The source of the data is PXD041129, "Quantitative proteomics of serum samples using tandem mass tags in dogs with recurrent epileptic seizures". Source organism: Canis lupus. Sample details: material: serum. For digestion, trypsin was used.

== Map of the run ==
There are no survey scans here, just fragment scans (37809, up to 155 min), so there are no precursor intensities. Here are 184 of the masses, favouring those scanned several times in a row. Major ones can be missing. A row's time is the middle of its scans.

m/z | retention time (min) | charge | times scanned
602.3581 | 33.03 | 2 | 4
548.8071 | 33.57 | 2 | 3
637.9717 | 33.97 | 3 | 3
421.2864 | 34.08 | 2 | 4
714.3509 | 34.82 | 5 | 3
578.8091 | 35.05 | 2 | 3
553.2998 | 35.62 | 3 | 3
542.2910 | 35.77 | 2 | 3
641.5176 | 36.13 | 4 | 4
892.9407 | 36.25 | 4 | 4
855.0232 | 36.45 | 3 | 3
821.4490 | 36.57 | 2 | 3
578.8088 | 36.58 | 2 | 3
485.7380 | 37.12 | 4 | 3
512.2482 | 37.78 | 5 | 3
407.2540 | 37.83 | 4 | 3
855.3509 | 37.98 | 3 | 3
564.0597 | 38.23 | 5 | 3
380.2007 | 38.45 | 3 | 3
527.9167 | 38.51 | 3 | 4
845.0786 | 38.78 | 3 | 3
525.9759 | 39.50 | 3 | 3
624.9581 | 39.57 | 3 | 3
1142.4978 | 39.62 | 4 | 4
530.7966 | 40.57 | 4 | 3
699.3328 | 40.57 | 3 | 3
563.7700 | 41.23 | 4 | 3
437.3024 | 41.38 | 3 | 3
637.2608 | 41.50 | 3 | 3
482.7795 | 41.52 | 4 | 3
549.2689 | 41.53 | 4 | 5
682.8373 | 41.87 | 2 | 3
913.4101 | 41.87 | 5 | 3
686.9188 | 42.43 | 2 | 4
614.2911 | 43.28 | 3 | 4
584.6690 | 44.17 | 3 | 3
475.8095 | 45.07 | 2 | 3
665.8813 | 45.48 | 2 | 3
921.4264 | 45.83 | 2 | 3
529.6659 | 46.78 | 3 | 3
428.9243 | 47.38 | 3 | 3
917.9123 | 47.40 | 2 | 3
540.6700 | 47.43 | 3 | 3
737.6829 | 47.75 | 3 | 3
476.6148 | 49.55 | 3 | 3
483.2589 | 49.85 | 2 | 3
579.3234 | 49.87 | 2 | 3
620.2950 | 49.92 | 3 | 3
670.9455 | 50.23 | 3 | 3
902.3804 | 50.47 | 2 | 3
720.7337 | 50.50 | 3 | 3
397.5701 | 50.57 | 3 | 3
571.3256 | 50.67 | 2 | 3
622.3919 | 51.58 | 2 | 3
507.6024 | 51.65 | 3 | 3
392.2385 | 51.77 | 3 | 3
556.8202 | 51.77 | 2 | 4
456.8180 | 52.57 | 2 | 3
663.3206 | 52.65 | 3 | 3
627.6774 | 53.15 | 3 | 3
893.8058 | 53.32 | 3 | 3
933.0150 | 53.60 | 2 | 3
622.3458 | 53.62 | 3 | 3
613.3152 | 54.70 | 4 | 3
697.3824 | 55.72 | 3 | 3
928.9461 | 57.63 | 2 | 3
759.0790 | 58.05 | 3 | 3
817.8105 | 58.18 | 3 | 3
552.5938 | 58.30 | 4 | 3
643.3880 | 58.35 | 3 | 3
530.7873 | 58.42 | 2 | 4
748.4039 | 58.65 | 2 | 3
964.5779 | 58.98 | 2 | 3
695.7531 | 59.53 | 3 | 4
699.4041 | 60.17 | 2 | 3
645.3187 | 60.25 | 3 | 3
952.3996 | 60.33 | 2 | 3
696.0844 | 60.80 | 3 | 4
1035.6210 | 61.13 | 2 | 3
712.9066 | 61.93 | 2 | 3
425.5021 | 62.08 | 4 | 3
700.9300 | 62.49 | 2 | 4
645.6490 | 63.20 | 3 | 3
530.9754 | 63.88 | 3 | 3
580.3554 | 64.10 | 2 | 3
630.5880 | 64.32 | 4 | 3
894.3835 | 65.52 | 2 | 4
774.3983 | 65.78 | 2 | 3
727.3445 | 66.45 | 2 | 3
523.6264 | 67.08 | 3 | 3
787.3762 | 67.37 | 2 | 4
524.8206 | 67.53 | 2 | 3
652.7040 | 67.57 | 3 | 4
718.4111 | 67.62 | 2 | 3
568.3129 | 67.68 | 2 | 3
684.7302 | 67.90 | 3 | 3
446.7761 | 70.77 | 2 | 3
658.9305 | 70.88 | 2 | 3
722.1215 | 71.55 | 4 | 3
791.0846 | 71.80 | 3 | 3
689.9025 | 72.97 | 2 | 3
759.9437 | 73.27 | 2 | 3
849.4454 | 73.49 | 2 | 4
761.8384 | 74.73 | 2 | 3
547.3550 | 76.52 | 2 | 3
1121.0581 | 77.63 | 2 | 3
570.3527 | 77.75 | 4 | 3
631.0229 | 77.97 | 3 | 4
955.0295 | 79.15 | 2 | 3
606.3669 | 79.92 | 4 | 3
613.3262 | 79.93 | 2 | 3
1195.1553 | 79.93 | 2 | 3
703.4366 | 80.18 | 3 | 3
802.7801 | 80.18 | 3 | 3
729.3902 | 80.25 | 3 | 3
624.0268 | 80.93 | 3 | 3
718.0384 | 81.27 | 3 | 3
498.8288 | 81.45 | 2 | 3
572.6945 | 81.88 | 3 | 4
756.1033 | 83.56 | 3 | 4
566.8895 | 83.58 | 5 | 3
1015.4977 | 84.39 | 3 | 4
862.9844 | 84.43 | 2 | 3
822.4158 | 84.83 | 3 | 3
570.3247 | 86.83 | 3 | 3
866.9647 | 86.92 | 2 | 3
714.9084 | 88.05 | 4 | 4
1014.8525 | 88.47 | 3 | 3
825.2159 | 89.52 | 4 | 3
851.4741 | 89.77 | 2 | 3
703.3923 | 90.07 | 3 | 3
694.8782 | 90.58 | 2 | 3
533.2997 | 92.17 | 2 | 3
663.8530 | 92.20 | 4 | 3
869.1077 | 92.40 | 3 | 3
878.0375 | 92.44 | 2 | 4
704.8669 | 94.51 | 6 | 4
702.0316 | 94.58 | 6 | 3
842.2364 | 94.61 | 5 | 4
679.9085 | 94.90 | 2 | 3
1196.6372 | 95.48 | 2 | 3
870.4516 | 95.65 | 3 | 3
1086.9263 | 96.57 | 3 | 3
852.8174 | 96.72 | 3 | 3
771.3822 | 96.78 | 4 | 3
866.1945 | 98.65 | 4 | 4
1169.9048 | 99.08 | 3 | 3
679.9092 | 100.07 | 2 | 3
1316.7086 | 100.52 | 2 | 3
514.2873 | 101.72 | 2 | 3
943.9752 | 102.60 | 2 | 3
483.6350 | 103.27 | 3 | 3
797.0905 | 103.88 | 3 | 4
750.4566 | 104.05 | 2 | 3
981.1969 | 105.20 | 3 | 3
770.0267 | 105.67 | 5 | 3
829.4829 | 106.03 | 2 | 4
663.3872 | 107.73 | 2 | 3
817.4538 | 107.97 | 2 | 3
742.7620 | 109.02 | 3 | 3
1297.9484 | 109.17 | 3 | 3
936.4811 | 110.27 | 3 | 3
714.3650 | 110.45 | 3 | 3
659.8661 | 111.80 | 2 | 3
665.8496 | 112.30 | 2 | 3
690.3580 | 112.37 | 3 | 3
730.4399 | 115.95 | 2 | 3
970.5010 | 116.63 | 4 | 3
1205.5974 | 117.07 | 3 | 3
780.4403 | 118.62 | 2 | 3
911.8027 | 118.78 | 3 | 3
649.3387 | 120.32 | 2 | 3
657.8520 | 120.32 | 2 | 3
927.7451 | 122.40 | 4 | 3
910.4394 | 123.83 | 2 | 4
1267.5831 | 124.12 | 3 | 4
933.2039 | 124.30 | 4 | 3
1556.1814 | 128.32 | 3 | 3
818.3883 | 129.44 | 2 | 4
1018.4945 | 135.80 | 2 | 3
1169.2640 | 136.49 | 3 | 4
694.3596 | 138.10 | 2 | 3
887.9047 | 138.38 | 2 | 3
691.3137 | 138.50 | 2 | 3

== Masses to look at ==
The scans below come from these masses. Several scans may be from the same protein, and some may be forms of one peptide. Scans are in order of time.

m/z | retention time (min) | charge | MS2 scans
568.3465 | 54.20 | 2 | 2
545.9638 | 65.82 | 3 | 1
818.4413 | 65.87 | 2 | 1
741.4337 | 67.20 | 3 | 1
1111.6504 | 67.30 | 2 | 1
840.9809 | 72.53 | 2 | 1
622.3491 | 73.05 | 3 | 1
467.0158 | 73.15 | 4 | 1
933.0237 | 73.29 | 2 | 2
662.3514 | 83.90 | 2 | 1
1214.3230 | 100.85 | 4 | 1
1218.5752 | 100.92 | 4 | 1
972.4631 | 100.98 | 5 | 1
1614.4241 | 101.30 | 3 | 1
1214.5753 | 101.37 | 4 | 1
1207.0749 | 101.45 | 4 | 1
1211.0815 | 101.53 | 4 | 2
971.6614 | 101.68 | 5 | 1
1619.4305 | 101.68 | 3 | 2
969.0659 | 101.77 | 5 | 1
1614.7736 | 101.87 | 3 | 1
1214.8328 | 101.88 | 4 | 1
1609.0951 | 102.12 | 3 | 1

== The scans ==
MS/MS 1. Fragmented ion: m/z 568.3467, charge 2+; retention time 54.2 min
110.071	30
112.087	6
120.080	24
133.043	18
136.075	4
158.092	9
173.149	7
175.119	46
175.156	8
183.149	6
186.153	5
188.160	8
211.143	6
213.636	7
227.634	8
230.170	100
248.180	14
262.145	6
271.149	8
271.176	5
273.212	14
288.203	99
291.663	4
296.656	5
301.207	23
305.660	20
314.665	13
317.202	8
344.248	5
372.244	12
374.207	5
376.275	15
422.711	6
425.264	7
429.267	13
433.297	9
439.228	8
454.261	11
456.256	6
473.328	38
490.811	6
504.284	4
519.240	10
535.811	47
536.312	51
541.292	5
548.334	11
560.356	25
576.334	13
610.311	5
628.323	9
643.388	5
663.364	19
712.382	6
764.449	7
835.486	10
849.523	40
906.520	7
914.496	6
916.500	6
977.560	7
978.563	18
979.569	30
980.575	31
Interpreted peaks: 376.275 = y1 | 473.328 = y2 | 560.356 = y3 | 764.449 = y5 | 835.486 = y6 | 301.207 = b1 | 372.244 = b2 | 429.267 = b3 | 576.334 = b4 | 663.364 = b5 | 273.212 = a1 | 344.248 = a2 | 120.080 = imm. F | 230.170 = tag ion
Putative peptide: (tmt)-AAGFSPK(tmt)
How sure: 0.99
Also possible: none close
Source protein: Ig-like domain-containing protein (A0A8C0Q5S7)

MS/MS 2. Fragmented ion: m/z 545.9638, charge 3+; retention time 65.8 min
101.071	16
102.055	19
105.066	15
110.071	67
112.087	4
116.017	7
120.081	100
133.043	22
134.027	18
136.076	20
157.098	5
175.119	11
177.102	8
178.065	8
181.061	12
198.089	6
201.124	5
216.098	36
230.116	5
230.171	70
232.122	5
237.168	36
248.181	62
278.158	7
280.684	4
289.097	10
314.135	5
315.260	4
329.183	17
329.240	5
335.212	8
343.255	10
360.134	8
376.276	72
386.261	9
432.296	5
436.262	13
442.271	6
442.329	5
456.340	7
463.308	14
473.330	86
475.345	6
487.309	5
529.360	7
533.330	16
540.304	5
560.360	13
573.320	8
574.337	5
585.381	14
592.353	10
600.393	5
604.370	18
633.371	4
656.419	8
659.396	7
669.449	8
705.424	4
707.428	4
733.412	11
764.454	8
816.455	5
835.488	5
Against scan 1, this peptide measures about 500.19 Da heavier. The peaks in common include scan 1's y1, y2, y3, y5 and y6.
Interpreted peaks: 376.276 = y1 | 473.330 = y2 | 237.168 = y2(2+) | 560.360 = y3 | 280.684 = y3(2+) | 707.428 = y4 | 764.454 = y5 | 835.488 = y6 | 216.098 = b2 | 329.183 = b3 | 442.271 = b4 | 198.089 = b2-H2O | 360.134 = int. C(cam)QA | 101.071 = imm. Q | 120.081 = imm. F | 133.043 = imm. C(cam) | 230.171 = tag ion
Putative peptide: SQLIC(cam)QAAGFSPK(tmt)
How sure: 0.99
Also possible: none close
Source protein: Ig-like domain-containing protein (A0A8C0Q5S7)

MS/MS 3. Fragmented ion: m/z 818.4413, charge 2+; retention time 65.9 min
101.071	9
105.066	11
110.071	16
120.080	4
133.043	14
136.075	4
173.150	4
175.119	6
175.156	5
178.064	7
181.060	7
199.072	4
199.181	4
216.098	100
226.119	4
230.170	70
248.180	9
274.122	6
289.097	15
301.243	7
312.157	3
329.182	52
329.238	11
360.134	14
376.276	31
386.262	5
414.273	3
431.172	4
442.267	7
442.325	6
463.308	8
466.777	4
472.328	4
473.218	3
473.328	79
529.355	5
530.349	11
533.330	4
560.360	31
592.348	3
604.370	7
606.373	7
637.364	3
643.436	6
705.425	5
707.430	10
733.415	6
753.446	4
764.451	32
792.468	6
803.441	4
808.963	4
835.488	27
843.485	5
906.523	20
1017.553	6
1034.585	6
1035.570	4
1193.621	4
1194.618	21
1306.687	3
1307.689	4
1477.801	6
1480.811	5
The same neutral mass as scan 2, at another charge and at about the same time. Shared peaks include that scan's b3, b4, y1, y2, y3, y4, y5 and y6.
Interpreted peaks: 376.276 = y1 | 473.328 = y2 | 560.360 = y3 | 707.430 = y4 | 764.451 = y5 | 835.488 = y6 | 906.523 = y7 | 1034.585 = y8 | 1194.618 = y9 | 1307.689 = y10 | 216.098 = b2 | 329.182 = b3 | 442.267 = b4 | 1017.553 = y8-NH3 | 199.072 = b2-NH3 | 312.157 = b3-NH3 | 414.273 = a4 | 274.122 = int. IC(cam) | 289.097 = int. C(cam)Q | 360.134 = int. C(cam)QA | 431.172 = int. C(cam)QAA | 473.218 = int. IC(cam)QA | 101.071 = imm. Q | 120.080 = imm. F | 133.043 = imm. C(cam) | 230.170 = tag ion
Putative peptide: SQLIC(cam)QAAGFSPK(tmt)
How sure: 0.99
Also possible: none close
Source protein: Ig-like domain-containing protein (A0A8C0Q5S7)

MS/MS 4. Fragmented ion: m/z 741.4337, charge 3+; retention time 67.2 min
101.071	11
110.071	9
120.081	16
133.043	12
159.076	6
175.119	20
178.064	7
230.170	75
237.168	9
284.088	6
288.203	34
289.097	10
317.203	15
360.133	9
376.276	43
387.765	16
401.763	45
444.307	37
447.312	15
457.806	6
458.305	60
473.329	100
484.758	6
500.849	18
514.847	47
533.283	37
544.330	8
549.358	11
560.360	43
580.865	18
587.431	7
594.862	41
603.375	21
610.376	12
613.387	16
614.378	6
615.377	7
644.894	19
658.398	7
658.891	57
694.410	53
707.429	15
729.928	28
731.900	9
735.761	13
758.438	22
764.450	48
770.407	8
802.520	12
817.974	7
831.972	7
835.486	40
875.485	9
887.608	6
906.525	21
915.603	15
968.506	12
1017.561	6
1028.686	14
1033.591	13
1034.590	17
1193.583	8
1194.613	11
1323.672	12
Relative to scan 2, the neutral mass is about 586.41 Da heavier. Recurring here: scan 2's y1, y2, y2(2+), y3, y4, y5 and y6. Shifted by that mass: scan 2's b2 to 802.520 (b3 here), b3 to 915.603 (b4 here), b4 to 1028.686 (b5 here).
Interpreted peaks: 376.276 = y1 | 473.329 = y2 | 237.168 = y2(2+) | 560.360 = y3 | 707.429 = y4 | 764.450 = y5 | 835.486 = y6 | 906.525 = y7 | 1034.590 = y8 | 1194.613 = y9 | 587.431 = b1 | 802.520 = b3 | 401.763 = b3(2+) | 915.603 = b4 | 458.305 = b4(2+) | 1028.686 = b5 | 514.847 = b5(2+) | 594.862 = b6(2+) | 658.891 = b7(2+) | 694.410 = b8(2+) | 729.928 = b9(2+) | 758.438 = b10(2+) | 831.972 = b11(2+) | 875.485 = b12(2+) | 1017.561 = y8-NH3 | 887.608 = a4 | 735.761 = p-NH3(3+) | 289.097 = int. C(cam)Q | 360.133 = int. C(cam)QA | 101.071 = imm. Q | 120.081 = imm. F | 133.043 = imm. C(cam) | 230.170 = tag ion
Putative peptide: (tmt)-K(tmt)SQLIC(cam)QAAGFSPK(tmt)
How sure: 0.99
Also possible: none close
Source protein: Ig-like domain-containing protein (A0A8C0Q5S7)

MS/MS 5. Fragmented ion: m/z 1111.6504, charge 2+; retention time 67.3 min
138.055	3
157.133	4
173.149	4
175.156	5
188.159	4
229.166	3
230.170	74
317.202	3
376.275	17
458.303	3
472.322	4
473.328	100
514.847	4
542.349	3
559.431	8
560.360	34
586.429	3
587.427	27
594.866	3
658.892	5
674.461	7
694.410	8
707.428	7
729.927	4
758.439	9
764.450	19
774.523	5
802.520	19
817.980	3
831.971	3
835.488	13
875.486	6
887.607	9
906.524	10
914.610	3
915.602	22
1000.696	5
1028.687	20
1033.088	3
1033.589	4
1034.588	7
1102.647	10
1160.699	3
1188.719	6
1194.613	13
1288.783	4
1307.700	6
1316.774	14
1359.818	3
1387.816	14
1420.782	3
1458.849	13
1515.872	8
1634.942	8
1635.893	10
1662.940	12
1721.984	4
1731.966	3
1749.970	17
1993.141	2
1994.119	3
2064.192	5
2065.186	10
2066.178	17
The same neutral mass as scan 4, in a different charge state and at about the same time. Shared peaks include scan 4's y2, y3, y4, y5, y6, y7, y8 and y9.
Interpreted peaks: 376.275 = y1 | 473.328 = y2 | 560.360 = y3 | 707.428 = y4 | 764.450 = y5 | 835.488 = y6 | 906.524 = y7 | 1034.588 = y8 | 1194.613 = y9 | 1307.700 = y10 | 1420.782 = y11 | 587.427 = b1 | 674.461 = b2 | 802.520 = b3 | 915.602 = b4 | 1028.687 = b5 | 1188.719 = b6 | 1316.774 = b7 | 658.892 = b7(2+) | 1387.816 = b8 | 694.410 = b8(2+) | 1458.849 = b9 | 729.927 = b9(2+) | 1515.872 = b10 | 758.439 = b10(2+) | 1662.940 = b11 | 831.971 = b11(2+) | 1749.970 = b12 | 875.486 = b12(2+) | 542.349 = y3-H2O | 1731.966 = b12-H2O | 559.431 = a1 | 774.523 = a3 | 887.607 = a4 | 1000.696 = a5 | 1288.783 = a7 | 1359.818 = a8 | 1634.942 = a11 | 1721.984 = a12 | 1102.647 = p-H2O(2+) | 230.170 = tag ion
Putative peptide: (tmt)-K(tmt)SQLIC(cam)QAAGFSPK(tmt)
How sure: 0.99
Also possible: none close
Source protein: Ig-like domain-containing protein (A0A8C0Q5S7)

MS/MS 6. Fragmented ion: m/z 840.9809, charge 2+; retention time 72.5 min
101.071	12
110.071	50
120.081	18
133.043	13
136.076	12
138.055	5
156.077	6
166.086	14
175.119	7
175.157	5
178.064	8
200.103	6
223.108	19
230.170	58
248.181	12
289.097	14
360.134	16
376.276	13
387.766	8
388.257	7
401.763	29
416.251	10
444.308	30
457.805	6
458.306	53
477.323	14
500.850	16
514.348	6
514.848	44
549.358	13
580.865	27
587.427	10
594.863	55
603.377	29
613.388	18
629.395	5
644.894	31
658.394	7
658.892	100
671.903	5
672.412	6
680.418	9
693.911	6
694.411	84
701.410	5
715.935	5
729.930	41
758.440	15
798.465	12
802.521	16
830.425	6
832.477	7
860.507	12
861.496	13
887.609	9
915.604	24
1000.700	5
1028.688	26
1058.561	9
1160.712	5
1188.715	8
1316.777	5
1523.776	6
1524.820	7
Compared with scan 4, this peptide measures about 541.33 Da lighter. Shared peaks include scan 4's b4, b5, b5(2+), b6(2+), b7(2+), b8(2+), b9(2+) and b10(2+).
Interpreted peaks: 166.086 = y1 | 223.108 = y2 | 587.427 = b1 | 802.521 = b3 | 915.604 = b4 | 1028.688 = b5 | 514.848 = b5(2+) | 1188.715 = b6 | 594.863 = b6(2+) | 1316.777 = b7 | 658.892 = b7(2+) | 694.411 = b8(2+) | 729.930 = b9(2+) | 758.440 = b10(2+) | 887.609 = a4 | 200.103 = int. QA | 289.097 = int. C(cam)Q | 360.134 = int. C(cam)QA | 101.071 = imm. Q | 120.081 = imm. F | 133.043 = imm. C(cam) | 230.170 = tag ion
Putative peptide: (tmt)-K(tmt)SQLIC(cam)QAAGF
How sure: 0.99
Also possible: none close
Source protein: Ig-like domain-containing protein (A0A8C0Q5S7)

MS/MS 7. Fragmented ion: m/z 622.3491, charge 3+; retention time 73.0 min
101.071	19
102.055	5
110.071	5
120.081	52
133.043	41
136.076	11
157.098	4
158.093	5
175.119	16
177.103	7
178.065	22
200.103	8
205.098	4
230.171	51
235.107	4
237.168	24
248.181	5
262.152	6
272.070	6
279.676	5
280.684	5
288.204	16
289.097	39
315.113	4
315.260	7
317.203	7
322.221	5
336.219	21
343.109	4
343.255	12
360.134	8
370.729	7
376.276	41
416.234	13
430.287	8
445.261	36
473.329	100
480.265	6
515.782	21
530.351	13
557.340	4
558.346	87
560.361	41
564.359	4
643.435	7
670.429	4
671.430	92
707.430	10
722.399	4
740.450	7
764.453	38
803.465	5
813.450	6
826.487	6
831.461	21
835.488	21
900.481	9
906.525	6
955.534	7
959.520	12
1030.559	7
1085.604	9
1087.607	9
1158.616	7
Relative to scan 2, this peptide measures about 229.16 Da heavier. Shared peaks include scan 2's y1, y2, y2(2+), y3, y3(2+), y4, y5 and y6. Shifted by that mass: that scan's b2 to 445.261, b3 to 558.346, b4 to 671.430.
Interpreted peaks: 376.276 = y1 | 473.329 = y2 | 237.168 = y2(2+) | 560.361 = y3 | 280.684 = y3(2+) | 707.430 = y4 | 764.453 = y5 | 835.488 = y6 | 906.525 = y7 | 317.203 = b1 | 445.261 = b2 | 558.346 = b3 | 671.430 = b4 | 831.461 = b5 | 959.520 = b6 | 1030.559 = b7 | 1158.616 = b9 | 813.450 = b5-H2O | 530.351 = a3 | 643.435 = a4 | 803.465 = a5 | 177.103 = int. GF-CO | 200.103 = int. QA | 205.098 = int. GF | 235.107 = int. FS | 289.097 = int. C(cam)Q | 360.134 = int. C(cam)QA | 101.071 = imm. Q | 120.081 = imm. F | 133.043 = imm. C(cam) | 230.171 = tag ion
Putative peptide: (tmt)-SQLIC(cam)QAAGFSPK(tmt)
How sure: 0.99
Also possible: none close
Source protein: Ig-like domain-containing protein (A0A8C0Q5S7)

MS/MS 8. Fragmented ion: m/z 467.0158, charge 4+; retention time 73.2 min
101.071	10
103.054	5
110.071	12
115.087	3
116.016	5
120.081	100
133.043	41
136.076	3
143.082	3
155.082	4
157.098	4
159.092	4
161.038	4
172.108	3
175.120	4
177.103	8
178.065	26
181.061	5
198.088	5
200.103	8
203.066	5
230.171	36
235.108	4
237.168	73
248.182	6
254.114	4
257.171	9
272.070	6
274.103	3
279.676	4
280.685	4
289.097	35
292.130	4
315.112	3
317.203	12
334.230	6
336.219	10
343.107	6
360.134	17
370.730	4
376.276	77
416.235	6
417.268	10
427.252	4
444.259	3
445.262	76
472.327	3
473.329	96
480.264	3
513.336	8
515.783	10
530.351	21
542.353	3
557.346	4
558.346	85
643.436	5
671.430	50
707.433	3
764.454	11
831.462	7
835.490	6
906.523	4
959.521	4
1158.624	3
The same neutral mass as scan 7, at another charge and at about the same time. Recurring here: scan 7's y1, y2, y2(2+), y3(2+), y4, y5, y6 and y7.
Interpreted peaks: 376.276 = y1 | 473.329 = y2 | 237.168 = y2(2+) | 280.685 = y3(2+) | 707.433 = y4 | 764.454 = y5 | 835.490 = y6 | 906.523 = y7 | 317.203 = b1 | 445.262 = b2 | 558.346 = b3 | 671.430 = b4 | 831.462 = b5 | 959.521 = b6 | 1158.624 = b9 | 542.353 = y3-H2O | 427.252 = b2-H2O | 417.268 = a2 | 530.351 = a3 | 643.436 = a4 | 115.087 = int. AA-CO | 143.082 = int. AA | 172.108 = int. QA-CO | 200.103 = int. QA | 235.108 = int. FS | 289.097 = int. C(cam)Q | 292.130 = int. GFS | 360.134 = int. C(cam)QA | 101.071 = imm. Q | 120.081 = imm. F | 133.043 = imm. C(cam) | 230.171 = tag ion
Putative peptide: (tmt)-SQLIC(cam)QAAGFSPK(tmt)
How sure: 0.99
Also possible: none close
Source protein: Ig-like domain-containing protein (A0A8C0Q5S7)

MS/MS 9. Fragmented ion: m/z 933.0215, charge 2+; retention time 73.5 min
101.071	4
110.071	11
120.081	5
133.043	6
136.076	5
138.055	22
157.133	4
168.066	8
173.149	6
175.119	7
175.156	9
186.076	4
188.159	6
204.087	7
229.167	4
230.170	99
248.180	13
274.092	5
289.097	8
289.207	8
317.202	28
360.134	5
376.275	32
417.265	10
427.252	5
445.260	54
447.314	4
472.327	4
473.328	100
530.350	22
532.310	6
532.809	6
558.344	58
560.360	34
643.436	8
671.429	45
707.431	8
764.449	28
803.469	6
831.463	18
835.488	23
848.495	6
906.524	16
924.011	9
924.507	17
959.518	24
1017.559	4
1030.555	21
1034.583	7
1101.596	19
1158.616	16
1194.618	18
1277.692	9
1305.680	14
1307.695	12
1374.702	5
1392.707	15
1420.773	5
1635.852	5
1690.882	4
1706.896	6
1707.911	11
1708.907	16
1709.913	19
The same neutral mass as scan 7, at another charge. Recurring here: that scan's b9, y1, y2, y3, y4, y5, y6 and y7.
Interpreted peaks: 376.275 = y1 | 473.328 = y2 | 560.360 = y3 | 707.431 = y4 | 764.449 = y5 | 835.488 = y6 | 906.524 = y7 | 1034.583 = y8 | 1194.618 = y9 | 1307.695 = y10 | 1420.773 = y11 | 317.202 = b1 | 445.260 = b2 | 558.344 = b3 | 671.429 = b4 | 831.463 = b5 | 959.518 = b6 | 1030.555 = b7 | 1101.596 = b8 | 1158.616 = b9 | 1305.680 = b10 | 1392.707 = b11 | 1017.559 = y8-NH3 | 427.252 = b2-H2O | 1374.702 = b11-H2O | 289.207 = a1 | 417.265 = a2 | 530.350 = a3 | 643.436 = a4 | 803.469 = a5 | 1277.692 = a10 | 924.011 = p-H2O(2+) | 924.507 = p-NH3(2+) | 289.097 = int. C(cam)Q | 360.134 = int. C(cam)QA | 101.071 = imm. Q | 120.081 = imm. F | 133.043 = imm. C(cam) | 230.170 = tag ion
Putative peptide: (tmt)-SQLIC(cam)QAAGFSPK(tmt)
How sure: 0.99
Also possible: none close
Source protein: Ig-like domain-containing protein (A0A8C0Q5S7)

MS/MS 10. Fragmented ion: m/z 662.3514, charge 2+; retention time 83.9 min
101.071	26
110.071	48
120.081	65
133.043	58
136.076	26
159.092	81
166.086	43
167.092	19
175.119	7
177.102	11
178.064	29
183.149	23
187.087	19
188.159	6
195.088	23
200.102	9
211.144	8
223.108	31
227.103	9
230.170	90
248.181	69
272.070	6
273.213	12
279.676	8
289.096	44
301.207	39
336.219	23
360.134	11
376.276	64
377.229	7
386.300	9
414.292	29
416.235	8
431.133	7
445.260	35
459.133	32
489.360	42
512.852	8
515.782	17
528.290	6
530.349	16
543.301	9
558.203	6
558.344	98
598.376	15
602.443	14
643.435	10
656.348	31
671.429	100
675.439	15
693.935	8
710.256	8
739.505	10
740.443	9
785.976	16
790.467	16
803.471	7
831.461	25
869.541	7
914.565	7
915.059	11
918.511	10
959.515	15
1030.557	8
Compared with scan 6, this peptide measures about 357.26 Da lighter. Recurring here: scan 6's y1 and y2. Moved by the same mass: scan 6's b3 to 445.260 (b2 here), b4 to 558.344 (b3 here), b5 to 671.429 (b4 here), b6 to 831.461 (b5 here), b7 to 959.515 (b6 here).
Interpreted peaks: 166.086 = y1 | 223.108 = y2 | 445.260 = b2 | 558.344 = b3 | 671.429 = b4 | 831.461 = b5 | 959.515 = b6 | 1030.557 = b7 | 530.349 = a3 | 643.435 = a4 | 200.102 = int. AAG | 360.134 = int. C(cam)QA | 101.071 = imm. Q | 120.081 = imm. F | 133.043 = imm. C(cam) | 230.170 = tag ion
Putative peptide: (tmt)-SQLIC(cam)QAAGF
How sure: 0.99
Also possible: none close
Source protein: Ig-like domain-containing protein (A0A8C0Q5S7)

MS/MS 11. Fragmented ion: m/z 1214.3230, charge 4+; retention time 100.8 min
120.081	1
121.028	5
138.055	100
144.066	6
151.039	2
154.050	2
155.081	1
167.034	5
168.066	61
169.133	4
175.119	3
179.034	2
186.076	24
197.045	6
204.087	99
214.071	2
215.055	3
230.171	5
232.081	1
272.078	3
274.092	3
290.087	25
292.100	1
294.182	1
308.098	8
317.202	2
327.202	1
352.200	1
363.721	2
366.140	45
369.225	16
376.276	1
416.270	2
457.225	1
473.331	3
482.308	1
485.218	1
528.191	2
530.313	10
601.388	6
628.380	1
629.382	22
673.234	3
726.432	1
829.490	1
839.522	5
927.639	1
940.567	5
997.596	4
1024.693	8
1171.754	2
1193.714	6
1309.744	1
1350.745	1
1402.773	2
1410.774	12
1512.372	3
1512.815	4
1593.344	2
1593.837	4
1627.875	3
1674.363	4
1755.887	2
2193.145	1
Interpreted peaks: 175.119 = y1 | 369.225 = y3 | 482.308 = y4 | 829.490 = y7 | 317.202 = b1 | 416.270 = b2 | 530.313 = b3 | 629.382 = b4 | 726.432 = b5 | 839.522 = b6 | 940.567 = b7 | 997.596 = b8 | 1193.714 = b10 | 352.200 = y3-NH3 | 1309.744 = y12-H2O | 601.388 = a4 | 138.055 = HexNAc fragment | 144.066 = HexNAc fragment | 168.066 = HexNAc-2H2O | 186.076 = HexNAc-H2O | 204.087 = HexNAc | 290.087 = NeuGc-H2O | 308.098 = NeuGc | 366.140 = HexHexNAc | 528.191 = Hex2HexNAc | 1410.774 = Y1(2+) | 1593.344 = Y3(2+) | 1674.363 = Y4(2+) | 155.081 = int. GP | 294.182 = int. PVP | 120.081 = imm. F | 230.171 = tag ion | 1593.837 = Y3(2+) isotope
Putative peptide: (tmt)-SVNVPITGPVPTSPNVTVFIPPR, glycosylated (about 2237 Da of glycan, composition uncertain)
How sure: 0.90
Also possible: none close
Source protein: Ig-like domain-containing protein (A0A8C0Q5S7)

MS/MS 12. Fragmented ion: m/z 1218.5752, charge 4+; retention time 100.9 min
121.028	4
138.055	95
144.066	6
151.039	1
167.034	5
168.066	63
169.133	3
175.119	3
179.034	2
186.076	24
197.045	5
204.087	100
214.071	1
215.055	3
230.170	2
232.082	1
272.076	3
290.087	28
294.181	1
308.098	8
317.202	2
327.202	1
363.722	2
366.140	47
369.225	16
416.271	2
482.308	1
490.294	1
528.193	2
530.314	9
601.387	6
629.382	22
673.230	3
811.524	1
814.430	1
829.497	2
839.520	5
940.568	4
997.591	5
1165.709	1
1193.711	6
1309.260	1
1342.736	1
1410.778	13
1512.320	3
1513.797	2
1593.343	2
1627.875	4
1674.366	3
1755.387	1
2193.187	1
Interpreted peaks: 175.119 = y1 | 369.225 = y3 | 482.308 = y4 | 829.497 = y7 | 317.202 = b1 | 416.271 = b2 | 530.314 = b3 | 629.382 = b4 | 839.520 = b6 | 940.568 = b7 | 997.591 = b8 | 1193.711 = b10 | 601.387 = a4 | 811.524 = a6 | 1165.709 = a10 | 138.055 = HexNAc fragment | 144.066 = HexNAc fragment | 168.066 = HexNAc-2H2O | 186.076 = HexNAc-H2O | 204.087 = HexNAc | 290.087 = NeuGc-H2O | 308.098 = NeuGc | 366.140 = HexHexNAc | 528.193 = Hex2HexNAc | 1309.260 = Y0(2+) | 1410.778 = Y1(2+) | 1512.320 = Y2(2+) | 1593.343 = Y3(2+) | 294.181 = int. PVP | 230.170 = tag ion
Putative peptide: (tmt)-SVNVPITGPVPTSPN(HexNAc4Hex7NeuGc1)VTVFIPPR
How sure: 0.90
Also possible: none close
Source protein: Ig-like domain-containing protein (A0A8C0Q5S7)

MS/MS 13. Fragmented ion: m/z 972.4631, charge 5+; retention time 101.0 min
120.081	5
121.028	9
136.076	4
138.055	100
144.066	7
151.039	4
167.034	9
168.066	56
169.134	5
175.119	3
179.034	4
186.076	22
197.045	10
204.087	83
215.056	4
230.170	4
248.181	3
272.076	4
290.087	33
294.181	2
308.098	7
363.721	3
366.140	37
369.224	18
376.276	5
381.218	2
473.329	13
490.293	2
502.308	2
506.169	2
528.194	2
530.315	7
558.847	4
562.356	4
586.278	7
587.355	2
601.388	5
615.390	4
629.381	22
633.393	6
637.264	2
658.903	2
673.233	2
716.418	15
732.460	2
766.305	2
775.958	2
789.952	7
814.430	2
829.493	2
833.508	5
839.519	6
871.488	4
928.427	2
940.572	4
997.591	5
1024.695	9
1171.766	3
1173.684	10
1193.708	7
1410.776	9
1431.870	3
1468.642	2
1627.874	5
Interpreted peaks: no assignments
Putative peptide: unidentified

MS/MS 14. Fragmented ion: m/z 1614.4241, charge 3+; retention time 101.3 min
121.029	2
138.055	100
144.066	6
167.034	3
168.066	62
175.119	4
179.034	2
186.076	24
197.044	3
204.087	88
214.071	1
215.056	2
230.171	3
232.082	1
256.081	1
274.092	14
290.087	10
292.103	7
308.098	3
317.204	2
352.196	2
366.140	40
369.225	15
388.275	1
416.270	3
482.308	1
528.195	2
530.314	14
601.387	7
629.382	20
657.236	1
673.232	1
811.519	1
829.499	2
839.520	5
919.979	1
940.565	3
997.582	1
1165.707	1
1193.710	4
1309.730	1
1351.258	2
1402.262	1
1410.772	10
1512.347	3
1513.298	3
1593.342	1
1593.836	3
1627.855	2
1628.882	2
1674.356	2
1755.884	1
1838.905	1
Interpreted peaks: no assignments
Putative peptide: no peptide assigned

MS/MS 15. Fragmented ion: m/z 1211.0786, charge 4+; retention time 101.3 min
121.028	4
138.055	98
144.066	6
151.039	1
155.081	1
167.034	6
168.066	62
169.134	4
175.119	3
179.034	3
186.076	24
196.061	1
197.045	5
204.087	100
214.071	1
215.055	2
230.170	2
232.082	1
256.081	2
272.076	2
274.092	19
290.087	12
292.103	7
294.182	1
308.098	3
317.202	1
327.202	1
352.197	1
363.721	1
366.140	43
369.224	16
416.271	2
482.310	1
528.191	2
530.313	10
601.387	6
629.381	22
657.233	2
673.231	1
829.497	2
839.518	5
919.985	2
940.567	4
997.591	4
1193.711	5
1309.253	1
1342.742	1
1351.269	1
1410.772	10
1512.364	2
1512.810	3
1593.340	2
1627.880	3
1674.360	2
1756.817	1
Interpreted peaks: no assignments
Putative peptide: unidentified

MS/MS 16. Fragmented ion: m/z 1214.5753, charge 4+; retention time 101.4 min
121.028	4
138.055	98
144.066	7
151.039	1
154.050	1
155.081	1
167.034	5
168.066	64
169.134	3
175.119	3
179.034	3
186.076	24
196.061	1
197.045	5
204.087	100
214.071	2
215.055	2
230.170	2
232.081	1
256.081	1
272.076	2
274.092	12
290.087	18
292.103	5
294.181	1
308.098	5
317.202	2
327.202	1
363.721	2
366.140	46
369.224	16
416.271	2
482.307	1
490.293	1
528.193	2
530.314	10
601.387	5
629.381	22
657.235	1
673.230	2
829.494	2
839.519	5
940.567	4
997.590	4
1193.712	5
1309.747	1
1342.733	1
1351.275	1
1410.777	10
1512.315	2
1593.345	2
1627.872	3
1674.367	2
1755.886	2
Interpreted peaks: 175.119 = y1 | 369.224 = y3 | 482.307 = y4 | 829.494 = y7 | 317.202 = b1 | 416.271 = b2 | 530.314 = b3 | 629.381 = b4 | 839.519 = b6 | 940.567 = b7 | 997.590 = b8 | 1193.712 = b10 | 601.387 = a4 | 138.055 = HexNAc fragment | 144.066 = HexNAc fragment | 168.066 = HexNAc-2H2O | 186.076 = HexNAc-H2O | 204.087 = HexNAc | 274.092 = NeuAc-H2O | 292.103 = NeuAc | 366.140 = HexHexNAc | 528.193 = Hex2HexNAc | 657.235 = HexHexNAcNeuAc | 1410.777 = Y1(2+) | 1593.345 = Y3(2+) | 1674.367 = Y4(2+) | 155.081 = int. GP | 294.181 = int. PVP | 230.170 = tag ion
Putative peptide: (tmt)-SVNVPITGPVPTSPNVTVFIPPR carrying about 2238 Da of N-glycan of unsettled composition
How sure: 0.90
Also possible: none close
Source protein: Ig-like domain-containing protein (A0A8C0Q5S7)

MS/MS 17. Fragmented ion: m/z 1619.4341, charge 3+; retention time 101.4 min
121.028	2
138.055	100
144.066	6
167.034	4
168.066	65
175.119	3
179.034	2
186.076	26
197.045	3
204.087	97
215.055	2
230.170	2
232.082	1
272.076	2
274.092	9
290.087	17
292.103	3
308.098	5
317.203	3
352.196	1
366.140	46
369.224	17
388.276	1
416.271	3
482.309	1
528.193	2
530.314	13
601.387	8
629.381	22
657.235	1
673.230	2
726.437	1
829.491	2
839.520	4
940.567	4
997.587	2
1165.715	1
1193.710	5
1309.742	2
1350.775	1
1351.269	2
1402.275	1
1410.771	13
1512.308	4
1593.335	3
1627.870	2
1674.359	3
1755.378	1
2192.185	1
Interpreted peaks: no assignments
Putative peptide: no reliable match

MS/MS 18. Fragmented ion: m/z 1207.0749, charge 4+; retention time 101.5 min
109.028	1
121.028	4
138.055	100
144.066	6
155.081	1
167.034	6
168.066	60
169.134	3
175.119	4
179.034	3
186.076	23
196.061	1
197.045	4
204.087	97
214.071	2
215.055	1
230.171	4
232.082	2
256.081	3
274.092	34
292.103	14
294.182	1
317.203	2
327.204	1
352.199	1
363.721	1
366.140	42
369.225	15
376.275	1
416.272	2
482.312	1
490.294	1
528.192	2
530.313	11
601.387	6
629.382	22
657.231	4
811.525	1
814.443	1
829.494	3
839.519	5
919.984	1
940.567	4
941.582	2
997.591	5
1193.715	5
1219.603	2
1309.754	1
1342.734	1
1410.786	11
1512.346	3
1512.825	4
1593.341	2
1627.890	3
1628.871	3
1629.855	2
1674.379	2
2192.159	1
Interpreted peaks: 175.119 = y1 | 369.225 = y3 | 482.312 = y4 | 829.494 = y7 | 317.203 = b1 | 416.272 = b2 | 530.313 = b3 | 629.382 = b4 | 839.519 = b6 | 940.567 = b7 | 997.591 = b8 | 1193.715 = b10 | 352.199 = y3-NH3 | 601.387 = a4 | 811.525 = a6 | 138.055 = HexNAc fragment | 144.066 = HexNAc fragment | 168.066 = HexNAc-2H2O | 186.076 = HexNAc-H2O | 204.087 = HexNAc | 274.092 = NeuAc-H2O | 292.103 = NeuAc | 366.140 = HexHexNAc | 528.192 = Hex2HexNAc | 657.231 = HexHexNAcNeuAc | 1410.786 = Y1(2+) | 1674.379 = Y4(2+) | 155.081 = int. GP | 294.182 = int. PVP | 230.171 = tag ion
Putative peptide: (tmt)-SVNVPITGPVPTSPNVTVFIPPR, glycosylated (about 2206 Da of glycan, composition uncertain), taking the precursor as the M+2 isotope peak
How sure: 0.90
Also possible: none close
Source protein: Ig-like domain-containing protein (A0A8C0Q5S7)

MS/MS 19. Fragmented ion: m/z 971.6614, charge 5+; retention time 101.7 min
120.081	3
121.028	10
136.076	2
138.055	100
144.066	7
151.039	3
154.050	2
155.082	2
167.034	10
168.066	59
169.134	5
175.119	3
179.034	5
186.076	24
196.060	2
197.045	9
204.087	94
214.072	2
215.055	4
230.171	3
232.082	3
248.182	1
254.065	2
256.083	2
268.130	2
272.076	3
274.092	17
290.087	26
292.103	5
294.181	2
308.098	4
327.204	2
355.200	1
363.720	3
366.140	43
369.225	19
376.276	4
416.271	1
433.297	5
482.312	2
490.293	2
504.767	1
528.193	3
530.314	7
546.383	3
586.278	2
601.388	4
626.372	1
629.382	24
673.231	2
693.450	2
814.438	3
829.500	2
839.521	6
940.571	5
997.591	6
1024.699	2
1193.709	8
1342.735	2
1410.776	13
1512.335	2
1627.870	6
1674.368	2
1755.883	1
Interpreted peaks: 175.119 = y1 | 369.225 = y3 | 482.312 = y4 | 829.500 = y7 | 416.271 = b2 | 530.314 = b3 | 629.382 = b4 | 839.521 = b6 | 940.571 = b7 | 997.591 = b8 | 1193.709 = b10 | 601.388 = a4 | 138.055 = HexNAc fragment | 144.066 = HexNAc fragment | 168.066 = HexNAc-2H2O | 186.076 = HexNAc-H2O | 204.087 = HexNAc | 290.087 = NeuGc-H2O | 308.098 = NeuGc | 366.140 = HexHexNAc | 528.193 = Hex2HexNAc | 1512.335 = Y2(2+) | 1674.368 = Y4(2+) | 155.082 = int. GP | 294.181 = int. PVP | 355.200 = int. TGPV | 120.081 = imm. F | 230.171 = tag ion
Putative peptide: (tmt)-SVNVPITGPVPTSPNVTVFIPPR, glycosylated (about 2237 Da of glycan, composition uncertain)
How sure: 0.90
Also possible: none close
Source protein: Ig-like domain-containing protein (A0A8C0Q5S7)

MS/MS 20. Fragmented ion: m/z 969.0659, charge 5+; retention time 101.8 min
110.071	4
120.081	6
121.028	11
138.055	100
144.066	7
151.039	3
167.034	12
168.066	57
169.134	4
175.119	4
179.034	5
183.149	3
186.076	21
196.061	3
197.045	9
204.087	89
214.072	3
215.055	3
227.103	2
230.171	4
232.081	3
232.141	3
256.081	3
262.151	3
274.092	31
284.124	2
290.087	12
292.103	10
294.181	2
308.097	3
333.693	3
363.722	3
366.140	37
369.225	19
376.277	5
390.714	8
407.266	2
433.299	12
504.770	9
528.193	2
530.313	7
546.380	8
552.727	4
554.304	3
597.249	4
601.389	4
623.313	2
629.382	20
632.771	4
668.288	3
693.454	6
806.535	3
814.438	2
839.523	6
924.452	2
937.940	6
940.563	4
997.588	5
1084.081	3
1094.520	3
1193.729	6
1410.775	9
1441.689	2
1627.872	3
Interpreted peaks: no assignments
Putative peptide: unassigned

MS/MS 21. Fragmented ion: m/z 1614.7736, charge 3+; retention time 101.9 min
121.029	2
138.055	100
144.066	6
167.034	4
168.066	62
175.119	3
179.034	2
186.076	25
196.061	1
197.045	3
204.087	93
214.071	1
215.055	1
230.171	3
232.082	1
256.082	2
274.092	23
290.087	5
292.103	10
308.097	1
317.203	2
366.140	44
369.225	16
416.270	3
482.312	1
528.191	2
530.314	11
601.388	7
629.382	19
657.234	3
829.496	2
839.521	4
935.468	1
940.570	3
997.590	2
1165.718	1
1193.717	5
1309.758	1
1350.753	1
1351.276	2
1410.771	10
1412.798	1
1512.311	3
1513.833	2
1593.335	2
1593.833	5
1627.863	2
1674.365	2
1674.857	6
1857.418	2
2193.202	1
Interpreted peaks: no assignments
Putative peptide: not identified

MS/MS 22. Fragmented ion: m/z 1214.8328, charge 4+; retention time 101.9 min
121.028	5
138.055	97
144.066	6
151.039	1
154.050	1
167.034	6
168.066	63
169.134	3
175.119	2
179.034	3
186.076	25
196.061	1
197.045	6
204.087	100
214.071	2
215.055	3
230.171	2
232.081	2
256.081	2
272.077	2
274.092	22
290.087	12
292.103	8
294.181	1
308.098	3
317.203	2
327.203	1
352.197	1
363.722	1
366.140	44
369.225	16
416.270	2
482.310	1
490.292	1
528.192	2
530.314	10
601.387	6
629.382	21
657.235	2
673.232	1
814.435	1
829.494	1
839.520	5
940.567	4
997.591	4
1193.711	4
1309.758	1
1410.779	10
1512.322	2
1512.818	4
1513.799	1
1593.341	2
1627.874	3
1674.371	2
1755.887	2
Interpreted peaks: 175.119 = y1 | 369.225 = y3 | 482.310 = y4 | 829.494 = y7 | 317.203 = b1 | 416.270 = b2 | 530.314 = b3 | 629.382 = b4 | 839.520 = b6 | 940.567 = b7 | 997.591 = b8 | 1193.711 = b10 | 352.197 = y3-NH3 | 601.387 = a4 | 138.055 = HexNAc fragment | 144.066 = HexNAc fragment | 168.066 = HexNAc-2H2O | 186.076 = HexNAc-H2O | 204.087 = HexNAc | 366.140 = HexHexNAc | 528.192 = Hex2HexNAc | 1410.779 = Y1(2+) | 1512.322 = Y2(2+) | 1674.371 = Y4(2+) | 294.181 = int. PVP | 230.171 = tag ion | 1512.818 = Y2(2+) isotope
Putative peptide: (tmt)-SVNVPITGPVPTSPNVTVFIPPR carrying about 2239 Da of N-glycan of unsettled composition
How sure: 0.90
Also possible: none close
Source protein: Ig-like domain-containing protein (A0A8C0Q5S7)

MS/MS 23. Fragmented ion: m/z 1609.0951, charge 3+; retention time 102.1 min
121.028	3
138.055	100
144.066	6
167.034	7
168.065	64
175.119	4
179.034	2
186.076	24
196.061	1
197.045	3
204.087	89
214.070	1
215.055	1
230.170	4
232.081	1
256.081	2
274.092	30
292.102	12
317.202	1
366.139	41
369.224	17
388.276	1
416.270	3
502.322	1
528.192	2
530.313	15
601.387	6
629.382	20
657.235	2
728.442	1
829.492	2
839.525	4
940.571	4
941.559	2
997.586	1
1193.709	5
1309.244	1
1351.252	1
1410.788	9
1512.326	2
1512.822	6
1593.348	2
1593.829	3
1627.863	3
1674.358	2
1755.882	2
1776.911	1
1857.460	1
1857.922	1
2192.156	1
Interpreted peaks: 175.119 = y1 | 369.224 = y3 | 728.442 = y6 | 829.492 = y7 | 317.202 = b1 | 416.270 = b2 | 530.313 = b3 | 629.382 = b4 | 839.525 = b6 | 940.571 = b7 | 997.586 = b8 | 1193.709 = b10 | 388.276 = a2 | 502.322 = a3 | 601.387 = a4 | 138.055 = HexNAc fragment | 144.066 = HexNAc fragment | 168.065 = HexNAc-2H2O | 186.076 = HexNAc-H2O | 204.087 = HexNAc | 274.092 = NeuAc-H2O | 292.102 = NeuAc | 366.139 = HexHexNAc | 528.192 = Hex2HexNAc | 657.235 = HexHexNAcNeuAc | 1309.244 = Y0(2+) | 1410.788 = Y1(2+) | 1512.326 = Y2(2+) | 1593.348 = Y3(2+) | 230.170 = tag ion | 1512.822 = Y2(2+) isotope
Putative peptide: (tmt)-SVNVPITGPVPTSPNVTVFIPPR with an N-glycan of about 2206 Da, composition not settled, taking the precursor as the M+2 isotope peak
How sure: 0.90
Also possible: none close
Source protein: Ig-like domain-containing protein (A0A8C0Q5S7)

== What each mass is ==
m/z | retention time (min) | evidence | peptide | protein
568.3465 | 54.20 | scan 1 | (tmt)-AAGFSPK(tmt) | Ig-like domain-containing protein (A0A8C0Q5S7)
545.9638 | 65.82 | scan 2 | SQLIC(cam)QAAGFSPK(tmt) | Ig-like domain-containing protein (A0A8C0Q5S7)
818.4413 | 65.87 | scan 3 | SQLIC(cam)QAAGFSPK(tmt) | Ig-like domain-containing protein (A0A8C0Q5S7)
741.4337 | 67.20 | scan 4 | (tmt)-K(tmt)SQLIC(cam)QAAGFSPK(tmt) | Ig-like domain-containing protein (A0A8C0Q5S7)
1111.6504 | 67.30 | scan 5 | (tmt)-K(tmt)SQLIC(cam)QAAGFSPK(tmt) | Ig-like domain-containing protein (A0A8C0Q5S7)
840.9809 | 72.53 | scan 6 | (tmt)-K(tmt)SQLIC(cam)QAAGF | Ig-like domain-containing protein (A0A8C0Q5S7)
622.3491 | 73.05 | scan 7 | (tmt)-SQLIC(cam)QAAGFSPK(tmt) | Ig-like domain-containing protein (A0A8C0Q5S7)
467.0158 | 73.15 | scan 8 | (tmt)-SQLIC(cam)QAAGFSPK(tmt) | Ig-like domain-containing protein (A0A8C0Q5S7)
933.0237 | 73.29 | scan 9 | (tmt)-SQLIC(cam)QAAGFSPK(tmt) | Ig-like domain-containing protein (A0A8C0Q5S7)
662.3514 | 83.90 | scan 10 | (tmt)-SQLIC(cam)QAAGF | Ig-like domain-containing protein (A0A8C0Q5S7)
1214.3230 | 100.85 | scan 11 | (tmt)-SVNVPITGPVPTSPNVTVFIPPR with an N-glycan of about 2237 Da, composition not settled | Ig-like domain-containing protein (A0A8C0Q5S7)
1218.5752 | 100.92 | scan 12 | (tmt)-SVNVPITGPVPTSPN(HexNAc4Hex7NeuGc1)VTVFIPPR | Ig-like domain-containing protein (A0A8C0Q5S7)
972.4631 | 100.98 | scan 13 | unknown | -
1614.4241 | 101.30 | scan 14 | unknown | -
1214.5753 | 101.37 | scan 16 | (tmt)-SVNVPITGPVPTSPNVTVFIPPR with an N-glycan of about 2238 Da, composition not settled | Ig-like domain-containing protein (A0A8C0Q5S7)
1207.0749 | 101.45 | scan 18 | (tmt)-SVNVPITGPVPTSPNVTVFIPPR with an N-glycan of about 2206 Da, composition not settled, taking the precursor as the M+2 isotope peak | Ig-like domain-containing protein (A0A8C0Q5S7)
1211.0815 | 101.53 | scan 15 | unknown | -
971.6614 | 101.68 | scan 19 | (tmt)-SVNVPITGPVPTSPNVTVFIPPR carrying about 2237 Da of N-glycan of unsettled composition | Ig-like domain-containing protein (A0A8C0Q5S7)
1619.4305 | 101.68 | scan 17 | unknown | -
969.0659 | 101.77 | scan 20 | unknown | -
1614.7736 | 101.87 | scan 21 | unknown | -
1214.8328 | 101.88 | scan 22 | (tmt)-SVNVPITGPVPTSPNVTVFIPPR with an N-glycan of about 2239 Da, composition not settled | Ig-like domain-containing protein (A0A8C0Q5S7)
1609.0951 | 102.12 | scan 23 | (tmt)-SVNVPITGPVPTSPNVTVFIPPR, glycosylated (about 2206 Da of glycan, composition uncertain), taking the precursor as the M+2 isotope peak | Ig-like domain-containing protein (A0A8C0Q5S7)

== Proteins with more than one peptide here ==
- Scans 1, 2, 3, 4, 5, 6, 7, 8, 9, 10, 11, 12, 16, 18, 19, 22 and 23: 6 peptides of Ig-like domain-containing protein (A0A8C0Q5S7). These scans cover residues 75-97 and 107-120 of its 485 residues.